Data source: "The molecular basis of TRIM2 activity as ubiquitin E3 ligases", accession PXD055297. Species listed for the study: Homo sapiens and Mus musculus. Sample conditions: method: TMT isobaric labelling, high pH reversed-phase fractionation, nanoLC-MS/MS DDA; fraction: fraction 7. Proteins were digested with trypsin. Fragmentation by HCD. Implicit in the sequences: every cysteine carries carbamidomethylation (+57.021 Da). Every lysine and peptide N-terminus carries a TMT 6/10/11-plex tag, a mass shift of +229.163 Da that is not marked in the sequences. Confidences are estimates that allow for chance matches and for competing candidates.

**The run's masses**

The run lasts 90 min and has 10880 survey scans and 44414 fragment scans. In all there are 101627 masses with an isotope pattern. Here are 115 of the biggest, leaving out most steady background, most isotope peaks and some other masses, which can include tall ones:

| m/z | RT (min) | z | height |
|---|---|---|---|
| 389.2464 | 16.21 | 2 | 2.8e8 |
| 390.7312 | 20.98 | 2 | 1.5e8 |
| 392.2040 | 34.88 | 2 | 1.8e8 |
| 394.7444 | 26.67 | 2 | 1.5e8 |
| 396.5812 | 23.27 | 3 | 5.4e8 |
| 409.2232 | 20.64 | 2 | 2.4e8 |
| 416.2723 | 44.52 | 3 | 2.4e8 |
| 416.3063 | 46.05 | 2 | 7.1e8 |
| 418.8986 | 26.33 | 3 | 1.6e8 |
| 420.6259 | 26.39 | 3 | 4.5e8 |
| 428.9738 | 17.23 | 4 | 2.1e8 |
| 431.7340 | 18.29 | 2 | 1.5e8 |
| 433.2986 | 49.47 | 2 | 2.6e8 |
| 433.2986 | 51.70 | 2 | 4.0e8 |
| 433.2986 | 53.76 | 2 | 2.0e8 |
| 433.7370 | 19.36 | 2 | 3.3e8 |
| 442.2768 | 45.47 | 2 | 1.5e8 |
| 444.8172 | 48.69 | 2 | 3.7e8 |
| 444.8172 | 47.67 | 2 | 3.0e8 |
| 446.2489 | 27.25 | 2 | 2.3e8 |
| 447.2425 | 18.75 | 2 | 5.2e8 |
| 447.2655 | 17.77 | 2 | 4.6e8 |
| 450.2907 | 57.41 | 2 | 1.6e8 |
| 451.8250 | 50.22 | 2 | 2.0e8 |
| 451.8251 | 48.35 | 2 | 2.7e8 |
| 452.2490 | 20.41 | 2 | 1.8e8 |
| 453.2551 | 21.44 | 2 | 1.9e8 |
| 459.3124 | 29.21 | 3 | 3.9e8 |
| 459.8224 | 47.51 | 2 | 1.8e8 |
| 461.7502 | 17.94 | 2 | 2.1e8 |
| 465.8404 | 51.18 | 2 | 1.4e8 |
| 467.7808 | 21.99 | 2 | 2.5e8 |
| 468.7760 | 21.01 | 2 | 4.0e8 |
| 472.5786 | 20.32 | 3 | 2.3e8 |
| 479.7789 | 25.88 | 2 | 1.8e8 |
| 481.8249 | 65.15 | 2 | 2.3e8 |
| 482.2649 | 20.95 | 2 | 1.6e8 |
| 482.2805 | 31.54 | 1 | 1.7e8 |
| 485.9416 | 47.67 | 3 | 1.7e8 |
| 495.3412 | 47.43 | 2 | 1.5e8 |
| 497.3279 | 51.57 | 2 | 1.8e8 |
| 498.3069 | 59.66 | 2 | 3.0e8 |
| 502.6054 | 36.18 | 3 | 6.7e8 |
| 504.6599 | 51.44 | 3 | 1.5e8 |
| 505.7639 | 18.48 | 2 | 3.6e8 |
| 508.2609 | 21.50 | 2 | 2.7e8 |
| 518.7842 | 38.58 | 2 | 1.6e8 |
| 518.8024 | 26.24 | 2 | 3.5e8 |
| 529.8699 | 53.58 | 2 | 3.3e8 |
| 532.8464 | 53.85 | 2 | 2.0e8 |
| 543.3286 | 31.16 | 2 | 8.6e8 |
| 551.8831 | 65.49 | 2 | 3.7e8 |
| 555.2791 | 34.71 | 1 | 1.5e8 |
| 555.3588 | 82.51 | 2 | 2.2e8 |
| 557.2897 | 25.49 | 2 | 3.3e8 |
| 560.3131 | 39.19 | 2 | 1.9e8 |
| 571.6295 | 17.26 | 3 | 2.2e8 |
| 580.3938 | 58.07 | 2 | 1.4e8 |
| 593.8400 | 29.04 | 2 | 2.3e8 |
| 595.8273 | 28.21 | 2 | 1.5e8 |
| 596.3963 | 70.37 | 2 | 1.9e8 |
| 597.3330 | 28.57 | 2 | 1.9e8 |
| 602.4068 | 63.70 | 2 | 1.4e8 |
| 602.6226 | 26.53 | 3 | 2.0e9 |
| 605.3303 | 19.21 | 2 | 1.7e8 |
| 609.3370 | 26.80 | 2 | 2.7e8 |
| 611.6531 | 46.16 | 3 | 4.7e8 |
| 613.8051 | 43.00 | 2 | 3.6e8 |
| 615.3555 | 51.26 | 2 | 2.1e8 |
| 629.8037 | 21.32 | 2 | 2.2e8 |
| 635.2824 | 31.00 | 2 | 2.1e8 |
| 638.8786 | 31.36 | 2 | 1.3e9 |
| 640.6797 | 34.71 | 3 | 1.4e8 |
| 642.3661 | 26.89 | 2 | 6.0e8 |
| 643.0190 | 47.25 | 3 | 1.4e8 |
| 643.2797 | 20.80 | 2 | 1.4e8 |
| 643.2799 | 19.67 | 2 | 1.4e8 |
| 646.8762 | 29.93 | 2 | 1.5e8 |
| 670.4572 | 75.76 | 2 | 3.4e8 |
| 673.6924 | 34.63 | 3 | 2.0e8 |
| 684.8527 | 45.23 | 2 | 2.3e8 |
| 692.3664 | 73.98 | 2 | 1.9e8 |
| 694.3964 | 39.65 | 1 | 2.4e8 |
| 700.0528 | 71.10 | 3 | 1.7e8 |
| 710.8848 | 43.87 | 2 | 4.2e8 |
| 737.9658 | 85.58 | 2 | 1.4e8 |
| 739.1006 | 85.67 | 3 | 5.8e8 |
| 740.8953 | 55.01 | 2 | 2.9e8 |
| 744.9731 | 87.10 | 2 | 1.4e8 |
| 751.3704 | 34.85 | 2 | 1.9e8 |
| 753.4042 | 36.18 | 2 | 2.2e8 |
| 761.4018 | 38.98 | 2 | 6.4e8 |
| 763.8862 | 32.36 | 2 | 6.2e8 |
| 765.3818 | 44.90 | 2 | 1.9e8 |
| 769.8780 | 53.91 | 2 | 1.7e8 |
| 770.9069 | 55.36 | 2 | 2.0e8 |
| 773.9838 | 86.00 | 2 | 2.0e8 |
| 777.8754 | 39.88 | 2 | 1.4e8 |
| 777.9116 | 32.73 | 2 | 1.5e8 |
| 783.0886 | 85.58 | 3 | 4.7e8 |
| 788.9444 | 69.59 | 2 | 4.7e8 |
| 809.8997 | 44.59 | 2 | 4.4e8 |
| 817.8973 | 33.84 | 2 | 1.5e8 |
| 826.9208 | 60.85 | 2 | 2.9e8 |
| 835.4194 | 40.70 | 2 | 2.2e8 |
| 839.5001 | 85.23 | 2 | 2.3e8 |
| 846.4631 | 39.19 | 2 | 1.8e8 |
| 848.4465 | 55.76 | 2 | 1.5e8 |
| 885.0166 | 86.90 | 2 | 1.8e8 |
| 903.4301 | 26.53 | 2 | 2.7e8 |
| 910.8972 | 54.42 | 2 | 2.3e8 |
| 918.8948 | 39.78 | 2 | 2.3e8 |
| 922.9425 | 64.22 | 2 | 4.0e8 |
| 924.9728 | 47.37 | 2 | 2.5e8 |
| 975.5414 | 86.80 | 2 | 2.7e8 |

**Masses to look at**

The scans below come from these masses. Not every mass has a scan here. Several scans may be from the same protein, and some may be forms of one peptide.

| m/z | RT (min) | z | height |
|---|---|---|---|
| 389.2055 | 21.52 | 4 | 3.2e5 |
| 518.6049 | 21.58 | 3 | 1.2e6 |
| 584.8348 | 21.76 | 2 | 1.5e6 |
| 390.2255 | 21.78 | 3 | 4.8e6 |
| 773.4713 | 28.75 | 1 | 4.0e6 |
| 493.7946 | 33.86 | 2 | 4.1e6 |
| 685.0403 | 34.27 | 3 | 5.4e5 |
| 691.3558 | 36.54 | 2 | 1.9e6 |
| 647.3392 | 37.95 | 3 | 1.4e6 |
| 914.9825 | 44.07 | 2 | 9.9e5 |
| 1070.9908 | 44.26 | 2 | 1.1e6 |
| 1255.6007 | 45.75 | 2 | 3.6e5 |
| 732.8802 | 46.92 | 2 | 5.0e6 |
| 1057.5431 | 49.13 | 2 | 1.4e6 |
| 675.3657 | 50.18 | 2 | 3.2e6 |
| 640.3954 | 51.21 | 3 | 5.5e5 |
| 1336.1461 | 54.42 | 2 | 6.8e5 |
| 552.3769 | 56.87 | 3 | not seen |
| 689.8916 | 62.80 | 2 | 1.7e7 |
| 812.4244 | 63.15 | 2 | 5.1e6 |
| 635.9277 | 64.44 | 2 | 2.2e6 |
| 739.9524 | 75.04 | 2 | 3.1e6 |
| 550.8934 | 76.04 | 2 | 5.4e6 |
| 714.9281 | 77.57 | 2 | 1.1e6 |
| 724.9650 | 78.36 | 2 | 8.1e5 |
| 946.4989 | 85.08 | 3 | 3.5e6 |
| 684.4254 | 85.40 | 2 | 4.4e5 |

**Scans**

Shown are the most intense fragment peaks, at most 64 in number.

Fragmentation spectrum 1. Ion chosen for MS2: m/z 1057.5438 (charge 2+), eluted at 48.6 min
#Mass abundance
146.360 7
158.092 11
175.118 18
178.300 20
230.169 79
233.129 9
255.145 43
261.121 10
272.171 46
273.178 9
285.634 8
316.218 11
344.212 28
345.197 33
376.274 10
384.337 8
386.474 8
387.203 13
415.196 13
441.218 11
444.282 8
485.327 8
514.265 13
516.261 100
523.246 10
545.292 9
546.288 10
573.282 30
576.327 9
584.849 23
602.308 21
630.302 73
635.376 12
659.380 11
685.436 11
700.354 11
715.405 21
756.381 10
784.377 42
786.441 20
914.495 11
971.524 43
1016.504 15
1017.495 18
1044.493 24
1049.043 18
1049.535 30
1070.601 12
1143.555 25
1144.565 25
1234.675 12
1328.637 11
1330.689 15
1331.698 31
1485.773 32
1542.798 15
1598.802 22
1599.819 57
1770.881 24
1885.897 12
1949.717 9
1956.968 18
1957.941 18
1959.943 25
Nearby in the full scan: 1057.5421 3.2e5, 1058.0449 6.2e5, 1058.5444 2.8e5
Best candidate: NGN(deam)GGPGPYVGQAGTATLPR
Certainty: strong, 85%
Other contenders: N(deam)GNGGPGPYVGQAGTATLPR, very weak, 10%
Labelled peaks (best match): 175.118: y1 +R; 272.171: y2 +P; 715.405: y7; 786.441: y8 +A; 914.495: y9 +Q; 971.524: y10 +G; 1070.601: y11 +V; 1770.881: y19; 344.212: b1 +N; 516.261: b3 +GN(deam); 573.282: b4 +G; 630.302: b5 +G; 784.377: b7 +PG; 1044.493: b9 +PY; 1143.555: b10 +V; 1328.637: b12 +GQ; 158.092: y1-17; 255.145: y2-17; 316.218: a1; 602.308: a5; 756.381: a7; 233.129: int PY-28; 261.121: int PY; 415.196: int PGPY; 514.265: int PGPYV; 230.169: tag ion; 1144.565: b10 isotope

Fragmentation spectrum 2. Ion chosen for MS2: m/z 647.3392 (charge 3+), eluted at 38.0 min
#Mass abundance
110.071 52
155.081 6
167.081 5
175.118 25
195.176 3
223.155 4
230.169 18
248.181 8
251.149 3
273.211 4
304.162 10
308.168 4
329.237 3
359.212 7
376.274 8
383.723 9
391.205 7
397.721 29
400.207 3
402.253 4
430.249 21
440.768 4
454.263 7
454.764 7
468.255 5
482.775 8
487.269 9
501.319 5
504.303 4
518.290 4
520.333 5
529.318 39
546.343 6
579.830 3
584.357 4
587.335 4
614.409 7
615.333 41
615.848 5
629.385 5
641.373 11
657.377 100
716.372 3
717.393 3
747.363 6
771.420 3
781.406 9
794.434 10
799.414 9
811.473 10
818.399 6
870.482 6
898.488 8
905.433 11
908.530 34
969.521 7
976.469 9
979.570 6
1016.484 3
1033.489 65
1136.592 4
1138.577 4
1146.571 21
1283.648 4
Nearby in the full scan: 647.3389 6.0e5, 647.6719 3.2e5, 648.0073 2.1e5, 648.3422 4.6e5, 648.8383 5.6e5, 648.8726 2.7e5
Best candidate: EAVQHLGASANLSEER
Certainty: very strong, 99%
Labelled peaks: 175.118: y1 +R; 304.162: y2 +E; 747.363: y6; 818.399: y7 +A; 905.433: y8 +S; 976.469: y9 +A; 1033.489: y10 +G; 1146.571: y11 +L; 359.212: b1 +E; 430.249: b2 +A; 529.318: b3 +V; 657.377: b4 +Q; 794.434: b5 +H; 397.721: b5^2; 454.263: b6^2 +L; 482.775: b7^2 +G; 518.290: b8^2 +A; 402.253: a2; 501.319: a3; 629.385: a4; 223.155: int HL-28; 251.149: int HL; 110.071: imm(H); 230.169: tag ion; 454.764: b6^2 isotope

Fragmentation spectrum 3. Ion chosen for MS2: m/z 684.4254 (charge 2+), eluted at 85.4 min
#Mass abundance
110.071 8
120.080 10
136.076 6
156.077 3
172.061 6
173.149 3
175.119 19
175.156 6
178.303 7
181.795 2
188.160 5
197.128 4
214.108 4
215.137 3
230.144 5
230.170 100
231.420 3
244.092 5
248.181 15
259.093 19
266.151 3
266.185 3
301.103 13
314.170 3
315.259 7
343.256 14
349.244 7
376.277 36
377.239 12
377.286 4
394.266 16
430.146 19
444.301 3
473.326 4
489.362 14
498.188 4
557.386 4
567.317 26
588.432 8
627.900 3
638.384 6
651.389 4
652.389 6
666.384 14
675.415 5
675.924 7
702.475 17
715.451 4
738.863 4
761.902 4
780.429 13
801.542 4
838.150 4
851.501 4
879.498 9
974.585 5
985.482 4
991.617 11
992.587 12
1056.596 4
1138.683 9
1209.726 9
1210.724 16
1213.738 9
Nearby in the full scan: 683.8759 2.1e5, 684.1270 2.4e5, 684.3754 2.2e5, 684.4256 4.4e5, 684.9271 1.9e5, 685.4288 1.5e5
Best candidate: FW(kyn)VNVIK
Certainty: moderate, 80%
Other contenders: FW(kyn)VNVLK, very weak, 10%
Labelled peaks (best match): 376.277: y1 +K; 489.362: y2 +I; 588.432: y3 +V; 702.475: y4 +N; 801.542: y5 +V; 991.617: y6 +W(kyn); 377.239: b1 +F; 567.317: b2 +W(kyn); 666.384: b3 +V; 780.429: b4 +N; 879.498: b5 +V; 992.587: b6 +I; 349.244: a1; 638.384: a3; 851.501: a5; 675.415: parent-18^2; 675.924: parent-17^2; 120.080: imm(F); 230.170: tag ion

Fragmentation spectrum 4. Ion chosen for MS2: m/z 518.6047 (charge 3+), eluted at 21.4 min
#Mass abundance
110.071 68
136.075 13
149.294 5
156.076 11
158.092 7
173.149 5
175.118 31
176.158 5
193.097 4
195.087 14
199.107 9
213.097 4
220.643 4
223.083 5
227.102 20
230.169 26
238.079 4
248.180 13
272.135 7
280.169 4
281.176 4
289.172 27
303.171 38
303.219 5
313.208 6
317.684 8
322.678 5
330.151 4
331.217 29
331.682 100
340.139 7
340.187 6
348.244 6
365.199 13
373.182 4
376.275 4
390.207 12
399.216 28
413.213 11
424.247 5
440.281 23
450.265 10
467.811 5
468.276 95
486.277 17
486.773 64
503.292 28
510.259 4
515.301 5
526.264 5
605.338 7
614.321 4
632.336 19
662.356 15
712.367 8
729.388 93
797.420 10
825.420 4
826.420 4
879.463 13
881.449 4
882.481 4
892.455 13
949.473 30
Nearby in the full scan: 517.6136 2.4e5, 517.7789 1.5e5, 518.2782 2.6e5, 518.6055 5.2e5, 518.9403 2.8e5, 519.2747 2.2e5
Best candidate: THHGYPELTNR
Certainty: very strong, 99%
Labelled peaks: 175.118: y1 +R; 390.207: y3 +TN; 503.292: y4 +L; 632.336: y5 +E; 729.388: y6 +P; 365.199: y6^2; 892.455: y7 +Y; 949.473: y8 +G; 331.217: b1 +T; 468.276: b2 +H; 605.338: b3 +H; 303.171: b3^2; 662.356: b4 +G; 331.682: b4^2; 825.420: b5 +Y; 413.213: b5^2; 526.264: b7^2 +PE; 158.092: y1-17; 272.135: y2-17; 373.182: y3-17; 614.321: y5-18; 712.367: y6-17; 450.265: b2-18; 322.678: b4-18^2; 303.219: a1; 440.281: a2; 797.420: a5; 195.087: int HG; 199.107: int PE-28; 227.102: int PE; 340.187: int PEL; 110.071: imm(H); 136.075: imm(Y); 230.169: tag ion; 826.420: b5 isotope

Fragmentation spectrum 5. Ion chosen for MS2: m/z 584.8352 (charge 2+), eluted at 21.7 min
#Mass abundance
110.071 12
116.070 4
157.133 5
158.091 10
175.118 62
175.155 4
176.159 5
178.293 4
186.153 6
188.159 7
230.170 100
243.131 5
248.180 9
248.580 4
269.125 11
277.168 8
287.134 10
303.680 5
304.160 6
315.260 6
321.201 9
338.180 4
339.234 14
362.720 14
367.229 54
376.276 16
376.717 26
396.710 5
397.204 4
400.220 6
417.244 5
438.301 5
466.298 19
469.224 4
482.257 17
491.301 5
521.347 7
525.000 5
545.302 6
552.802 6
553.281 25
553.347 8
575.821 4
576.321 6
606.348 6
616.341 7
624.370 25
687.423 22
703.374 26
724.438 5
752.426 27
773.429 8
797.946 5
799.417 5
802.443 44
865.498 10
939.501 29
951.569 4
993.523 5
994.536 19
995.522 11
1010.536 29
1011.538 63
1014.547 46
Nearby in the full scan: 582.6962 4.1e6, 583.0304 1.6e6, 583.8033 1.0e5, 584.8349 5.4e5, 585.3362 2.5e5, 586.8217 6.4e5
Best candidate: HVSAQLER
Certainty: very strong, 99%
Labelled peaks: 175.118: y1 +R; 304.160: y2 +E; 417.244: y3 +L; 545.302: y4 +Q; 616.341: y5 +A; 703.374: y6 +S; 802.443: y7 +V; 367.229: b1 +H; 466.298: b2 +V; 624.370: b4 +SA; 752.426: b5 +Q; 376.717: b5^2; 865.498: b6 +L; 994.536: b7 +E; 158.091: y1-17; 287.134: y2-17; 400.220: y3-17; 606.348: b4-18; 303.680: b4-18^2; 339.234: a1; 438.301: a2; 575.821: parent-18^2; 576.321: parent-17^2; 110.071: imm(H); 230.170: tag ion

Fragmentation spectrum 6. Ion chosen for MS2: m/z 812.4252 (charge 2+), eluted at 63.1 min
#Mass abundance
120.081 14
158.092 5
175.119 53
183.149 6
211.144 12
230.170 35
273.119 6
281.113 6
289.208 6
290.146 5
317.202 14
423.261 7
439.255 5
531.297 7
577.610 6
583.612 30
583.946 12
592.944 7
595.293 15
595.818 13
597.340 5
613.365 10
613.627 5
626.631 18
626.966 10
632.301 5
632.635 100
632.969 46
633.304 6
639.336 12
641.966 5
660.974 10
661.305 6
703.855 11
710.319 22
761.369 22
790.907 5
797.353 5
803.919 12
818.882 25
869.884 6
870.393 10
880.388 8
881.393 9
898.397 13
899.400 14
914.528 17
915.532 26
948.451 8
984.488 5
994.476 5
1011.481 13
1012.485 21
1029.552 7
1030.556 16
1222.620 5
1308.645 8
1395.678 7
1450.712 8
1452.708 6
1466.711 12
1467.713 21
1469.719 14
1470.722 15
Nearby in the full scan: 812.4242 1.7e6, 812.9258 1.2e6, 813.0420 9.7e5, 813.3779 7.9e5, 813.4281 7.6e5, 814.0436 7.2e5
Best candidate: SYDDSTLPLIDR
Certainty: very strong, 99%
Labelled peaks: 175.119: y1 +R; 290.146: y2 +D; 613.365: y5 +PLI; 914.528: y8 +STL; 1029.552: y9 +D; 317.202: b1 +S; 595.293: b3 +YD; 710.319: b4 +D; 797.353: b5 +S; 898.397: b6 +T; 1011.481: b7 +L; 158.092: y1-17; 273.119: y2-17; 880.388: b6-18; 289.208: a1; 803.919: parent-17^2; 439.255: int PLID; 230.170: tag ion; 881.393: b6-18 isotope; 899.400: b6 isotope

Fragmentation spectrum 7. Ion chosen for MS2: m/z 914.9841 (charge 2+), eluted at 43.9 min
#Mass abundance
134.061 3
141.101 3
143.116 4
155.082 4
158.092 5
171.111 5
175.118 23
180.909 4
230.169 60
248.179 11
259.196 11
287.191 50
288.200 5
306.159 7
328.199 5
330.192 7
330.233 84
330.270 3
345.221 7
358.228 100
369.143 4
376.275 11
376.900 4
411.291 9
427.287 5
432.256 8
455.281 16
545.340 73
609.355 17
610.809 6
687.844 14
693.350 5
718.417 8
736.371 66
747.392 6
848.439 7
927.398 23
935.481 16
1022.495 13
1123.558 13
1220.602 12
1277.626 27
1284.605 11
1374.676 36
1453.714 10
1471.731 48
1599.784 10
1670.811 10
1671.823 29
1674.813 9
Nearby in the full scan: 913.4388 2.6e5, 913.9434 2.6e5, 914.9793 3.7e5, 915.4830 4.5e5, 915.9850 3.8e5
Best candidate: GAPPGPTSSTSDLSGIR
Certainty: very strong, 99%
Labelled peaks: 175.118: y1 +R; 288.200: y2 +I; 345.221: y3 +G; 432.256: y4 +S; 545.340: y5 +L; 747.392: y7 +SD; 848.439: y8 +T; 935.481: y9 +S; 1022.495: y10 +S; 1123.558: y11 +T; 1220.602: y12 +P; 610.809: y12^2; 1277.626: y13 +G; 1374.676: y14 +P; 687.844: y14^2; 1471.731: y15 +P; 736.371: y15^2; 287.191: b1 +G; 358.228: b2 +A; 455.281: b3 +P; 609.355: b5 +PG; 1284.605: b12; 158.092: y1-17; 328.199: y3-17; 1453.714: y15-18; 259.196: a1; 330.233: a2; 427.287: a3; 143.116: int GI-28; 155.082: int PG; 171.111: int GI; 230.169: tag ion

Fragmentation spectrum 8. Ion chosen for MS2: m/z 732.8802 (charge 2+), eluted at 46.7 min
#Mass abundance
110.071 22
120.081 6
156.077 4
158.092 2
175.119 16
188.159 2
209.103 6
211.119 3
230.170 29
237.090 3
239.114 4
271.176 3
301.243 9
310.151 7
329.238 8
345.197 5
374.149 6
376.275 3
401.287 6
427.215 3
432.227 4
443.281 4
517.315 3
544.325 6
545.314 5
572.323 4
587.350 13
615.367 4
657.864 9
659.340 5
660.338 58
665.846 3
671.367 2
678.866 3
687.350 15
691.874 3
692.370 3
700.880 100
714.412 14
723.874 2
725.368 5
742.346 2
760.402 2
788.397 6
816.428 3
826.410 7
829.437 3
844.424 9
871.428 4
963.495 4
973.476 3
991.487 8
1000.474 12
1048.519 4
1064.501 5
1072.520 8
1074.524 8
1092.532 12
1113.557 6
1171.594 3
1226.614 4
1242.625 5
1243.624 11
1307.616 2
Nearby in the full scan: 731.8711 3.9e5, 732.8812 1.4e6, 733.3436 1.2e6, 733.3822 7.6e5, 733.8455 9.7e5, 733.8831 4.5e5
Best candidate: VNEDTM(ox)ELLR
Certainty: weak, 50%
Other contenders: VNEDTM(ox)ELIR, weak, 50%
Labelled peaks (best match): 175.119: y1 +R; 401.287: y3 +LL; 329.238: b1 +V; 443.281: b2 +N; 572.323: b3 +E; 687.350: b4 +D; 788.397: b5 +T; 158.092: y1-17; 271.176: y2-17; 660.338: y5-17; 714.412: y6-64; 760.402: y6-18; 829.437: y7-64; 1072.520: y9-64; 1000.474: b7-64; 1113.557: b8-64; 301.243: a1; 544.325: a3; 700.880: parent-64^2; 723.874: parent-18^2; 230.170: tag ion

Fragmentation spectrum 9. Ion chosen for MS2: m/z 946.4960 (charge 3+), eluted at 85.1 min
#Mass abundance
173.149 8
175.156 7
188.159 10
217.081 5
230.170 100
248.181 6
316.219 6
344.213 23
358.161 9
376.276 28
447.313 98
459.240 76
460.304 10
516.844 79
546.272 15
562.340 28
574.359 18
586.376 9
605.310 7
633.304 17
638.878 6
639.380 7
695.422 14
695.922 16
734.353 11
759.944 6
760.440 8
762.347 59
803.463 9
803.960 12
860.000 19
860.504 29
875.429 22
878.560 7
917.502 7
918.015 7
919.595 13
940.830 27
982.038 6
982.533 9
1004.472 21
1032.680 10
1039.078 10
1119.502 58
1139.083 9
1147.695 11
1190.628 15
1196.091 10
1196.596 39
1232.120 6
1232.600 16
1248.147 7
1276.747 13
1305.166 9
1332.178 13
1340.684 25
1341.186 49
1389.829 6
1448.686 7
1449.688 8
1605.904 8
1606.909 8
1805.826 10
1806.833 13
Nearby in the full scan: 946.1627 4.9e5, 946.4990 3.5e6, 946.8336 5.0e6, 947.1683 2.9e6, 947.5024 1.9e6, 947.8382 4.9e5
Best candidate: NDSSELEDLSELEDLKDAK
Certainty: very strong, 99%
Labelled peaks: 376.276: y1 +K; 447.313: y2 +A; 562.340: y3 +D; 919.595: y4 +K; 460.304: y4^2; 1032.680: y5 +L; 516.844: y5^2; 1147.695: y6 +D; 574.359: y6^2; 1276.747: y7 +E; 638.878: y7^2; 1389.829: y8 +L; 695.422: y8^2; 759.944: y9^2 +E; 1605.904: y10 +S; 803.463: y10^2; 860.000: y11^2 +L; 982.038: y13^2 +ED; 344.213: b1 +N; 459.240: b2 +D; 546.272: b3 +S; 633.304: b4 +S; 762.347: b5 +E; 875.429: b6 +L; 1004.472: b7 +E; 1119.502: b8 +D; 1805.826: b14; 1196.091: b17^2 +LKD; 316.219: a1; 605.310: a4; 734.353: a5; 940.830: parent-17^3; 217.081: int SE; 358.161: int LED; 586.376: int DLK; 230.170: tag ion; 639.380: y7^2 isotope; 695.922: y8^2 isotope; 760.440: y9^2 isotope; 803.960: y10^2 isotope; 860.504: y11^2 isotope; 982.533: y13^2 isotope; 1606.909: y10 isotope; 1806.833: b14 isotope

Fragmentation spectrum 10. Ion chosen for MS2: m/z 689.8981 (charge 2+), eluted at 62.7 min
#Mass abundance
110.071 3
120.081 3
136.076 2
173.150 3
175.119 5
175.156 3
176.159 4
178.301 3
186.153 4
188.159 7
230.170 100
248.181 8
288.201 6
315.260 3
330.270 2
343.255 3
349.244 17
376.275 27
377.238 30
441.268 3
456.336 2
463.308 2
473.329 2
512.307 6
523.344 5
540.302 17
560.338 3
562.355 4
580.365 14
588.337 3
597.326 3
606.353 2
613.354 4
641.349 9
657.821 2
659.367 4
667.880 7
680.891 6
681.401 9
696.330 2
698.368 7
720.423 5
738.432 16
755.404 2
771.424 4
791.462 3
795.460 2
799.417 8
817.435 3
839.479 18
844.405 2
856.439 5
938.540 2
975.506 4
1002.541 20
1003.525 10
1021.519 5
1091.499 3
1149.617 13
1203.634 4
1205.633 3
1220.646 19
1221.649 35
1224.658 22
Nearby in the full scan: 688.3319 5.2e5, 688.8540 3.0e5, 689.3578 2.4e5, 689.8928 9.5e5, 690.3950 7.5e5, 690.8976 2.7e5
Best candidate: FYTGTGFK
Certainty: strong, 85%
Labelled peaks: 376.275: y1 +K; 523.344: y2 +F; 580.365: y3 +G; 738.432: y5 +GT; 839.479: y6 +T; 1002.541: y7 +Y; 377.238: b1 +F; 540.302: b2 +Y; 641.349: b3 +T; 698.368: b4 +G; 799.417: b5 +T; 856.439: b6 +G; 720.423: y5-18; 349.244: a1; 512.307: a2; 613.354: a3; 771.424: a5; 680.891: parent-18^2; 120.081: imm(F); 136.076: imm(Y); 230.170: tag ion
Likely also present: PNFAGTWK (2+), giving 441.268: b2; 562.355: y2; 588.337: b3; 659.367: b4; 791.462: y5; 817.435: b6; 1003.525: b7

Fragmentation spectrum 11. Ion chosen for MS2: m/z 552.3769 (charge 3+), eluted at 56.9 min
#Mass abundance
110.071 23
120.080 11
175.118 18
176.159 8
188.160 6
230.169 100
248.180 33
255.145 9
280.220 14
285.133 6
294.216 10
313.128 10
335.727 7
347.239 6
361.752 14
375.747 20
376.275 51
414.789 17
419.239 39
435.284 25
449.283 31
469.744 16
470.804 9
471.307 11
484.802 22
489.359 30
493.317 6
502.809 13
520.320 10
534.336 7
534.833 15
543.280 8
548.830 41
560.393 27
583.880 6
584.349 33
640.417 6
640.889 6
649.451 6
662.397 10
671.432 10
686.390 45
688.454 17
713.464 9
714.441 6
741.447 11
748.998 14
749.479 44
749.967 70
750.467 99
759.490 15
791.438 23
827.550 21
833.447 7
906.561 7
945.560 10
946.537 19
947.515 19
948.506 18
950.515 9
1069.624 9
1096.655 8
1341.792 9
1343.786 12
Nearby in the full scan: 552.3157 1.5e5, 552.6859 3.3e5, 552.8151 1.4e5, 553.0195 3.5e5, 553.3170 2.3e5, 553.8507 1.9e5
Best candidate: QLKPGLAIK
Certainty: strong, 90%
Labelled peaks: 376.275: y1 +K; 489.359: y2 +I; 560.393: y3 +A; 827.550: y6 +PGL; 649.451: y8^2 +LK; 471.307: b2 +QL; 414.789: b3^2 +K; 583.880: b7^2; 640.417: b8^2 +I; 713.464: y5-17; 230.169: tag ion

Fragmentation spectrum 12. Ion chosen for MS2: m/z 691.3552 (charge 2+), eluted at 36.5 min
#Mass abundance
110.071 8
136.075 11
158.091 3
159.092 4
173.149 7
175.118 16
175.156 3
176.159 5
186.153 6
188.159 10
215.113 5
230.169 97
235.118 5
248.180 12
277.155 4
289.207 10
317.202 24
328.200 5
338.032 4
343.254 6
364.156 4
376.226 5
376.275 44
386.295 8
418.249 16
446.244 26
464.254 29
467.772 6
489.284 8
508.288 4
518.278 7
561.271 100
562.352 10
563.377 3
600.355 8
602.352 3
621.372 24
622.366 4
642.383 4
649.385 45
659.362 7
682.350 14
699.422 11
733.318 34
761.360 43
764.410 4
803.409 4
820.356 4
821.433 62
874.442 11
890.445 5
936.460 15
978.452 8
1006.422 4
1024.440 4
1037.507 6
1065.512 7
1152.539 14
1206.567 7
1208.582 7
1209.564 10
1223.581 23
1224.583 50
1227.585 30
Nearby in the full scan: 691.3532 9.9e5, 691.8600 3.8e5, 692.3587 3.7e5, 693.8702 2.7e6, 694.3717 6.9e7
Best candidate: SEN(deam)GDSWK
Certainty: very strong, 99%
Labelled peaks: 376.275: y1 +K; 562.352: y2 +W; 649.385: y3 +S; 764.410: y4 +D; 821.433: y5 +G; 936.460: y6 +N(deam); 1065.512: y7 +E; 317.202: b1 +S; 446.244: b2 +E; 561.271: b3 +N(deam); 733.318: b5 +GD; 820.356: b6 +S; 1006.422: b7 +W; 289.207: a1; 418.249: a2; 682.350: parent-18^2; 159.092: imm(W); 230.169: tag ion

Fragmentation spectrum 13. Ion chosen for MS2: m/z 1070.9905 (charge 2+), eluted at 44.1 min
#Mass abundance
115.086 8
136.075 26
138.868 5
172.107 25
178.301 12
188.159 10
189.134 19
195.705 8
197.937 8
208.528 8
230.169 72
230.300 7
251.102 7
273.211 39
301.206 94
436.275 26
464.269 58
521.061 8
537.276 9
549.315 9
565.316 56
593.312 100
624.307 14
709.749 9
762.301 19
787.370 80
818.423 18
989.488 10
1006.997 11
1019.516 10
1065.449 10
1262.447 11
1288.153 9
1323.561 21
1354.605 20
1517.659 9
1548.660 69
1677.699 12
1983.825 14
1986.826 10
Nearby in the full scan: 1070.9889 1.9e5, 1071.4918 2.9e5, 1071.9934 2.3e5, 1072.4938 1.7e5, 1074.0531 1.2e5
Best candidate: unassigned

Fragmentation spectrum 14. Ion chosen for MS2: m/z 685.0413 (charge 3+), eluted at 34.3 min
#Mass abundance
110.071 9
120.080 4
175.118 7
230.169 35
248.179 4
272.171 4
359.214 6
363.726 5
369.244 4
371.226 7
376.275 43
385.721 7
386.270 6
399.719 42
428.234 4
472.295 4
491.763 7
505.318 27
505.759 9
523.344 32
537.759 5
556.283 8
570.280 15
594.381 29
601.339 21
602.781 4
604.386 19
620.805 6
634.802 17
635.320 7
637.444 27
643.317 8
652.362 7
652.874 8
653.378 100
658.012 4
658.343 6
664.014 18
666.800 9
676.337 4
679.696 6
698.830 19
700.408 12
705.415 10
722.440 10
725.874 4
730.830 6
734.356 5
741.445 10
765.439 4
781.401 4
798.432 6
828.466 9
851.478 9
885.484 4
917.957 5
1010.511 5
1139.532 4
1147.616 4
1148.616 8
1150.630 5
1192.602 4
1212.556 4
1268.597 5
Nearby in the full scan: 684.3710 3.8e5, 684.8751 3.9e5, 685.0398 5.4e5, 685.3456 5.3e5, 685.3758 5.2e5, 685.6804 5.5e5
Best candidate: ELEVQGNGQQHVEK
Certainty: very strong, 99%
Labelled peaks: 376.275: y1 +K; 505.318: y2 +E; 604.386: y3 +V; 741.445: y4 +H; 371.226: y4^2; 359.214: b1 +E; 472.295: b2 +L; 601.339: b3 +E; 700.408: b4 +V; 828.466: b5 +Q; 885.484: b6 +G; 110.071: imm(H); 230.169: tag ion
Likely also present: RPAEDM(ox)EEEQAFK (3+), giving 523.344: y2; 594.381: y3; 722.440: y4; 798.432: b5; 851.478: y5

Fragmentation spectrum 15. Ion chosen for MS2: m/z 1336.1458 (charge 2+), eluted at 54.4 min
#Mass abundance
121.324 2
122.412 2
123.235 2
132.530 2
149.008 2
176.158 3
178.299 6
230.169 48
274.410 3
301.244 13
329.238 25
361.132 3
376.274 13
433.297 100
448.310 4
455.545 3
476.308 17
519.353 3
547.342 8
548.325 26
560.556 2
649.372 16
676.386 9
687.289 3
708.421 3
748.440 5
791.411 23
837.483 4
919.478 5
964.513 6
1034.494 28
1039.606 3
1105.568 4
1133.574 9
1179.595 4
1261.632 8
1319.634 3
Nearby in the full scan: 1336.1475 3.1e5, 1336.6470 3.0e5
Best candidate: VFAEDQDVQCASQSEVTN(deam)GK
Certainty: very strong, 99%
Labelled peaks: 376.274: y1 +K; 433.297: y2 +G; 548.325: y3 +N(deam); 649.372: y4 +T; 748.440: y5 +V; 964.513: y7 +SE; 1179.595: y9 +SQ; 329.238: b1 +V; 476.308: b2 +F; 547.342: b3 +A; 676.386: b4 +E; 791.411: b5 +D; 919.478: b6 +Q; 1034.494: b7 +D; 1133.574: b8 +V; 1261.632: b9 +Q; 301.244: a1; 448.310: a2; 519.353: a3; 1105.568: a8; 230.169: tag ion

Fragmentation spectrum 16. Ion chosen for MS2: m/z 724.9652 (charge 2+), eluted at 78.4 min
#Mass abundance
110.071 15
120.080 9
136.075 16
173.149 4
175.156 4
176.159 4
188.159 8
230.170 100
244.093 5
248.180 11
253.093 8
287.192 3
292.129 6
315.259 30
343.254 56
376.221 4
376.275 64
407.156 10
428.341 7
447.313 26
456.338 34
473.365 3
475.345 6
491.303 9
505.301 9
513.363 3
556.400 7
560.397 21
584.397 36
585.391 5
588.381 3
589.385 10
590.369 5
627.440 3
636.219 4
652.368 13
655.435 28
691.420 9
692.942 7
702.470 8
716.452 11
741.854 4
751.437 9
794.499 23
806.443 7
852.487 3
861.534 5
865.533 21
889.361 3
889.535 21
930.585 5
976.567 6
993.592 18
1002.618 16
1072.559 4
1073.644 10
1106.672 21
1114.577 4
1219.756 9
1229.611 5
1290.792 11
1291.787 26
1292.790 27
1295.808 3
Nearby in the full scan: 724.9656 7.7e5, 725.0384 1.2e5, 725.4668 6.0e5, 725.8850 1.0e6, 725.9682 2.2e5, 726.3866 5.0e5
Best candidate: LLQAAYLAK
Certainty: very strong, 99%
Labelled peaks: 376.275: y1 +K; 447.313: y2 +A; 560.397: y3 +L; 794.499: y5 +AY; 865.533: y6 +A; 993.592: y7 +Q; 1106.672: y8 +L; 343.254: b1 +L; 456.338: b2 +L; 584.397: b3 +Q; 655.435: b4 +A; 889.535: b6 +AY; 1002.618: b7 +L; 976.567: y7-17; 315.259: a1; 428.341: a2; 556.400: a3; 627.440: a4; 861.534: a6; 716.452: parent-17^2; 136.075: imm(Y); 230.170: tag ion

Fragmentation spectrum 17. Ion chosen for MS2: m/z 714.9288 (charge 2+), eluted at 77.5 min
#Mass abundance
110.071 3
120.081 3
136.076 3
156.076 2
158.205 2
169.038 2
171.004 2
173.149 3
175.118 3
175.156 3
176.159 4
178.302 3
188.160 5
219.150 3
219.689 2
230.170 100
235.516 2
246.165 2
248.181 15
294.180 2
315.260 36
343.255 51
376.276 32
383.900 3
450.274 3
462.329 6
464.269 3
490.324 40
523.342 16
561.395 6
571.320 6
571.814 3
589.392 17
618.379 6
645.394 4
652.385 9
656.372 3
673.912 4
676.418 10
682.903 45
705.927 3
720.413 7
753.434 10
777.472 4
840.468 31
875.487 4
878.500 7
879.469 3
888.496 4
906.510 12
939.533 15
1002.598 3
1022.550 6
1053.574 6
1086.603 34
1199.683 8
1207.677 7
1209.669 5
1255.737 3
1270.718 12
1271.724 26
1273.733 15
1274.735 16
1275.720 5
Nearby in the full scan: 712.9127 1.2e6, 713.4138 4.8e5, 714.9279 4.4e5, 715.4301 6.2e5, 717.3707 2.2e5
Best candidate: IFVSTEFK
Certainty: very strong, 99%
Labelled peaks: 376.276: y1 +K; 523.342: y2 +F; 652.385: y3 +E; 753.434: y4 +T; 840.468: y5 +S; 939.533: y6 +V; 1086.603: y7 +F; 343.255: b1 +I; 490.324: b2 +F; 589.392: b3 +V; 676.418: b4 +S; 777.472: b5 +T; 906.510: b6 +E; 1053.574: b7 +F; 888.496: b6-18; 315.260: a1; 462.329: a2; 561.395: a3; 705.927: parent-18^2; 120.081: imm(F); 230.170: tag ion

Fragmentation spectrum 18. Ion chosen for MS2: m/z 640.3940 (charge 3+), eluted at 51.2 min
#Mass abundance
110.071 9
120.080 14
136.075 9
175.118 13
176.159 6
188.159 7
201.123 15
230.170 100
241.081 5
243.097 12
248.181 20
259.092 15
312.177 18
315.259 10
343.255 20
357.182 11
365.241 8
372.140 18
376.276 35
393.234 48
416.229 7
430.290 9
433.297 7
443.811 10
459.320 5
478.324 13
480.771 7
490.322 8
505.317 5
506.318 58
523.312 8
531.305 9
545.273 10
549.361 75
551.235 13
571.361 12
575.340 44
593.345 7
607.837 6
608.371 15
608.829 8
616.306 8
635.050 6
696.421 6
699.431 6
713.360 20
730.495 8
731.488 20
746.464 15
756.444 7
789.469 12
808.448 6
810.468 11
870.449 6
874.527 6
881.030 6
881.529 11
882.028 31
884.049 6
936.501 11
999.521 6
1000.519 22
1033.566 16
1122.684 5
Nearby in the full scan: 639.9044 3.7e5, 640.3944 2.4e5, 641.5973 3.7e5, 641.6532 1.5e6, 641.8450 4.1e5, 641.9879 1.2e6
Best candidate: ISVKPQNGFNK
Certainty: strong, 90%
Labelled peaks: 376.276: y1 +K; 490.322: y2 +N; 808.448: y5 +NGF; 936.501: y6 +Q; 1033.566: y7 +P; 343.255: b1 +I; 430.290: b2 +S; 443.811: b4^2 +VK; 315.259: a1; 120.080: imm(F); 230.170: tag ion

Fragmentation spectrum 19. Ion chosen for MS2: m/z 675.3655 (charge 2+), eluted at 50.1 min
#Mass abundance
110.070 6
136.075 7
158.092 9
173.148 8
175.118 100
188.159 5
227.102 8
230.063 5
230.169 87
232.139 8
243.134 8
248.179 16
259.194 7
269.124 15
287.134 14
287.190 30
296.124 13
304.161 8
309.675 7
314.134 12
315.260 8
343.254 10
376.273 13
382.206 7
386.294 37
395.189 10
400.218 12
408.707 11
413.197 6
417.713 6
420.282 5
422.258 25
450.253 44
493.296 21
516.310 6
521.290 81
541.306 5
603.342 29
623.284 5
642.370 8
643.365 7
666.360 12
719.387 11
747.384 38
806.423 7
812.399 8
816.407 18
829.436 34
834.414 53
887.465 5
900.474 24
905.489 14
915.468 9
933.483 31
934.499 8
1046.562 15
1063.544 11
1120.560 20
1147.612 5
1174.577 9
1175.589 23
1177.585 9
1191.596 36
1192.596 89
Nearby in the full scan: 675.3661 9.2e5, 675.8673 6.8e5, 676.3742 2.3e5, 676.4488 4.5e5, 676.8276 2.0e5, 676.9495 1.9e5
Best candidate: GYAPESVLER
Certainty: very strong, 99%
Labelled peaks: 175.118: y1 +R; 304.161: y2 +E; 516.310: y4 +VL; 603.342: y5 +S; 829.436: y7 +PE; 900.474: y8 +A; 1063.544: y9 +Y; 287.190: b1 +G; 450.253: b2 +Y; 521.290: b3 +A; 747.384: b5 +PE; 834.414: b6 +S; 933.483: b7 +V; 1046.562: b8 +L; 158.092: y1-17; 287.134: y2-17; 400.218: y3-17; 816.407: b6-18; 915.468: b7-18; 259.194: a1; 422.258: a2; 493.296: a3; 719.387: a5; 806.423: a6; 905.489: a7; 666.360: parent-18^2; 227.102: int PE; 243.134: int LE; 296.124: int PES-18; 314.134: int PES; 136.075: imm(Y); 230.169: tag ion

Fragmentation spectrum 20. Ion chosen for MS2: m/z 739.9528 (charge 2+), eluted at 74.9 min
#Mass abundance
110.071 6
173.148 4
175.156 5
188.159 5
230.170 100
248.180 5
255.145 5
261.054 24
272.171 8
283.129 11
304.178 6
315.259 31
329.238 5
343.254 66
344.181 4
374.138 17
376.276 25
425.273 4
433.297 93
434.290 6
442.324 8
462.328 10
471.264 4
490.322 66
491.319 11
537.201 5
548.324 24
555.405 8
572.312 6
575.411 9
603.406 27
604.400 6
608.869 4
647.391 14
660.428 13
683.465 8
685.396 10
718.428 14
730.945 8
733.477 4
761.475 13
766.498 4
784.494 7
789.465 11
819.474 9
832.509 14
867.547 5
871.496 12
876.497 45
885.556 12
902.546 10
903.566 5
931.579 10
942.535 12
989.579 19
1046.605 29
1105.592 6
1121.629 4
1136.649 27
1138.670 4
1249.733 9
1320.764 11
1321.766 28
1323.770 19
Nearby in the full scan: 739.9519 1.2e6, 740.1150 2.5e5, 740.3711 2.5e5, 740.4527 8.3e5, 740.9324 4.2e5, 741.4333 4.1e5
Best candidate: LFIGTAVDGK
Certainty: very strong, 99%
Labelled peaks: 376.276: y1 +K; 433.297: y2 +G; 548.324: y3 +D; 647.391: y4 +V; 718.428: y5 +A; 819.474: y6 +T; 876.497: y7 +G; 989.579: y8 +I; 1136.649: y9 +F; 343.254: b1 +L; 490.322: b2 +F; 603.406: b3 +I; 660.428: b4 +G; 761.475: b5 +T; 832.509: b6 +A; 931.579: b7 +V; 1046.605: b8 +D; 315.259: a1; 462.328: a2; 575.411: a3; 733.477: a5; 730.945: parent-18^2; 230.170: tag ion

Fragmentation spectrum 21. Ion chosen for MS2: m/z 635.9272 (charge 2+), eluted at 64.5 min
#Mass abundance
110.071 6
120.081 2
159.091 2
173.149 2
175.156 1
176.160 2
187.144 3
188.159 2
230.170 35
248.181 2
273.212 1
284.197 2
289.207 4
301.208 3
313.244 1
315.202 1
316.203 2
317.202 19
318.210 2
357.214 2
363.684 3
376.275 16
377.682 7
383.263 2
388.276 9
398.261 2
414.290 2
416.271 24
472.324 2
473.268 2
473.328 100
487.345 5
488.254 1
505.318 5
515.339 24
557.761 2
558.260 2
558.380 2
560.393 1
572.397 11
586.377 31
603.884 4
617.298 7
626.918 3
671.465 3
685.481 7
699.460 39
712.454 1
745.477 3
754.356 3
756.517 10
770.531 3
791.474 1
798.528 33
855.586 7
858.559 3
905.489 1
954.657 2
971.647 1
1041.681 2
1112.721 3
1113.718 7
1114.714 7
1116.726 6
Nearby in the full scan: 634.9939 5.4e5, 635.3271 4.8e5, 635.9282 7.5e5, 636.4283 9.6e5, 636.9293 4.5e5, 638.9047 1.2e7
Best candidate: SVVALVPK
Certainty: very strong, 99%
Labelled peaks: 376.275: y1 +K; 473.328: y2 +P; 572.397: y3 +V; 685.481: y4 +L; 756.517: y5 +A; 855.586: y6 +V; 954.657: y7 +V; 317.202: b1 +S; 416.271: b2 +V; 515.339: b3 +V; 586.377: b4 +A; 699.460: b5 +L; 798.528: b6 +V; 398.261: b2-18; 289.207: a1; 388.276: a2; 487.345: a3; 558.380: a4; 671.465: a5; 770.531: a6; 626.918: parent-18^2; 284.197: int VAL; 383.263: int VVAL; 230.170: tag ion

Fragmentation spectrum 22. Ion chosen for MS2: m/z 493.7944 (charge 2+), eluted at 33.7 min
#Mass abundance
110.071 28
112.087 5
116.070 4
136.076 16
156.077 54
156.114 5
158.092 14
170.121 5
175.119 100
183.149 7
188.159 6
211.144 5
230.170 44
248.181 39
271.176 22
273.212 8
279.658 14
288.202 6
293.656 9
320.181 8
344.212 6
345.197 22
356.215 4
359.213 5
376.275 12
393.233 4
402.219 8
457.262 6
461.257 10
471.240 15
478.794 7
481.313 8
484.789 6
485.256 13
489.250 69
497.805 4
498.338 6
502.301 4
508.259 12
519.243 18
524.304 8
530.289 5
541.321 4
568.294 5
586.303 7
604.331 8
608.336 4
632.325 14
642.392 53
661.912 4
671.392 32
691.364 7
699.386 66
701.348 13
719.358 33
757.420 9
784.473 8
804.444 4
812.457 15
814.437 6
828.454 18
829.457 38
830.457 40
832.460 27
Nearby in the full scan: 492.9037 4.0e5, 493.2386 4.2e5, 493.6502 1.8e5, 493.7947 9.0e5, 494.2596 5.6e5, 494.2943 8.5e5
Best candidate: DGSPILR
Certainty: very strong, 98%
Labelled peaks: 175.119: y1 +R; 288.202: y2 +L; 498.338: y4 +PI; 642.392: y6 +GS; 345.197: b1 +D; 402.219: b2 +G; 489.250: b3 +S; 586.303: b4 +P; 699.386: b5 +I; 158.092: y1-17; 271.176: y2-17; 481.313: y4-17; 471.240: b3-18; 568.294: b4-18; 461.257: a3; 671.392: a5; 484.789: parent-18^2; 183.149: int PI-28; 211.144: int PI; 112.087: imm(R-17); 230.170: tag ion

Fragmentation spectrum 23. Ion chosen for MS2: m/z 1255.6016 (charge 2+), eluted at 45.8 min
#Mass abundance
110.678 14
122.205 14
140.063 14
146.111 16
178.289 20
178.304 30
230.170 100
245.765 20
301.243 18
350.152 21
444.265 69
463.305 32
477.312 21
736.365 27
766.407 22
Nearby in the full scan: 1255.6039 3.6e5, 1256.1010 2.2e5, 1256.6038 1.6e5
Best candidate: VDYESQSTDTQNFSSESK
Certainty: weak, 60%
Labelled peaks: 463.305: y2 +SK; 766.407: y5 +SSE; 444.265: b2 +VD; 736.365: b4 +YE; 301.243: a1; 230.170: tag ion

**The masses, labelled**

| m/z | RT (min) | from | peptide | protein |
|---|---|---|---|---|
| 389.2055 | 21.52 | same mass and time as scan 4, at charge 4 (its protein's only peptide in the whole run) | THHGYPELTNR | Stra6 (rests on one peptide) |
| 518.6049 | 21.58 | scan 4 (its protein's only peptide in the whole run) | THHGYPELTNR | Stra6 (rests on one peptide) |
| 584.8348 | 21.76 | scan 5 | HVSAQLER | Ctnnd1 |
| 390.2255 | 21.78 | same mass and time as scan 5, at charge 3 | HVSAQLER | Ctnnd1 |
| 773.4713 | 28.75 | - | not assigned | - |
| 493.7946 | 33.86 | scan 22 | DGSPILR | Plxna2 (or a close relative) |
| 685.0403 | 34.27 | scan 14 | ELEVQGNGQQHVEK | Plxna2 |
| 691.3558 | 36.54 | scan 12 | SEN(deam)GDSWK | Ank2 |
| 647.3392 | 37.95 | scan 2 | EAVQHLGASANLSEER | Commd5 |
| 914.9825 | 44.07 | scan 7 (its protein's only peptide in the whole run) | GAPPGPTSSTSDLSGIR | Gdpgp1 (rests on one peptide) |
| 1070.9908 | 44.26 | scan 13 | not assigned | - |
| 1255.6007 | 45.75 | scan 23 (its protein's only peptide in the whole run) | VDYESQSTDTQNFSSESK (uncertain) | Igfbp3, if the peptide is right (rests on one peptide) |
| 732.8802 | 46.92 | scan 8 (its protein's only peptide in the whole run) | VNEDTM(ox)ELLR (I or L uncertain) | Slc27a4 (or a close relative) (rests on one peptide) |
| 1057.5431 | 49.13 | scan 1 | NGN(deam)GGPGPYVGQAGTATLPR (site uncertain) | Ctnnd1 |
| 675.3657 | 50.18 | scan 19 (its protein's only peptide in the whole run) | GYAPESVLER | Pus1 (rests on one peptide) |
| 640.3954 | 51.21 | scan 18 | ISVKPQNGFNK | Smarcad1 |
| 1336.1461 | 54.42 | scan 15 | VFAEDQDVQCASQSEVTN(deam)GK | Smarcad1 |
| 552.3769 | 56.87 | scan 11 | QLKPGLAIK | Ank2 |
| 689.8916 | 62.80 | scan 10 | FYTGTGFK | - |
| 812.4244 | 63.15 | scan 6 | SYDDSTLPLIDR | Ctnnd1 |
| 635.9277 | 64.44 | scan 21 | SVVALVPK | Plxna2 |
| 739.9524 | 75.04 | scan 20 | LFIGTAVDGK | Plxna2 |
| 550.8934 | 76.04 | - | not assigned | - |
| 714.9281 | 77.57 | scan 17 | IFVSTEFK | Plxna2 |
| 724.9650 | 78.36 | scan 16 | LLQAAYLAK | Plxna2 |
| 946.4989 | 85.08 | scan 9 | NDSSELEDLSELEDLKDAK | Smarcad1 |
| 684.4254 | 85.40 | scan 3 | FW(kyn)VNVIK (I or L uncertain) | Plxna2 (or a close relative) |

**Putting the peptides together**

- Scans 1, 5 and 6: 3 peptides of Catenin delta-1 (Ctnnd1, P30999). These scans cover residues 36-43, 185-204 and 864-875 of its 938 residues.
- Scans 3, 14, 16, 17, 20, 21 and 22: 7 peptides of Plexin-A2 (Plxna2, P70207). These scans cover residues 182-191, 309-317, 478-484, 645-652, 1337-1350, 1593-1600 and 1747-1753 of its 1894 residues. 2 of the peptides could also come from a close relative.
- Scans 9, 15 and 18: 3 peptides of SWI/SNF-related matrix-associated actin-dependent regulator of chromatin subfamily A containing DEAD/H box 1 (Smarcad1, Q04692). These scans cover residues 142-160, 287-306 and 327-337 of its 1021 residues.
- Scans 11 and 12: 2 peptides of Ankyrin-2 (Ank2, Q8C8R3). These scans cover residues 1066-1073 and 1660-1668 of its 3898 residues.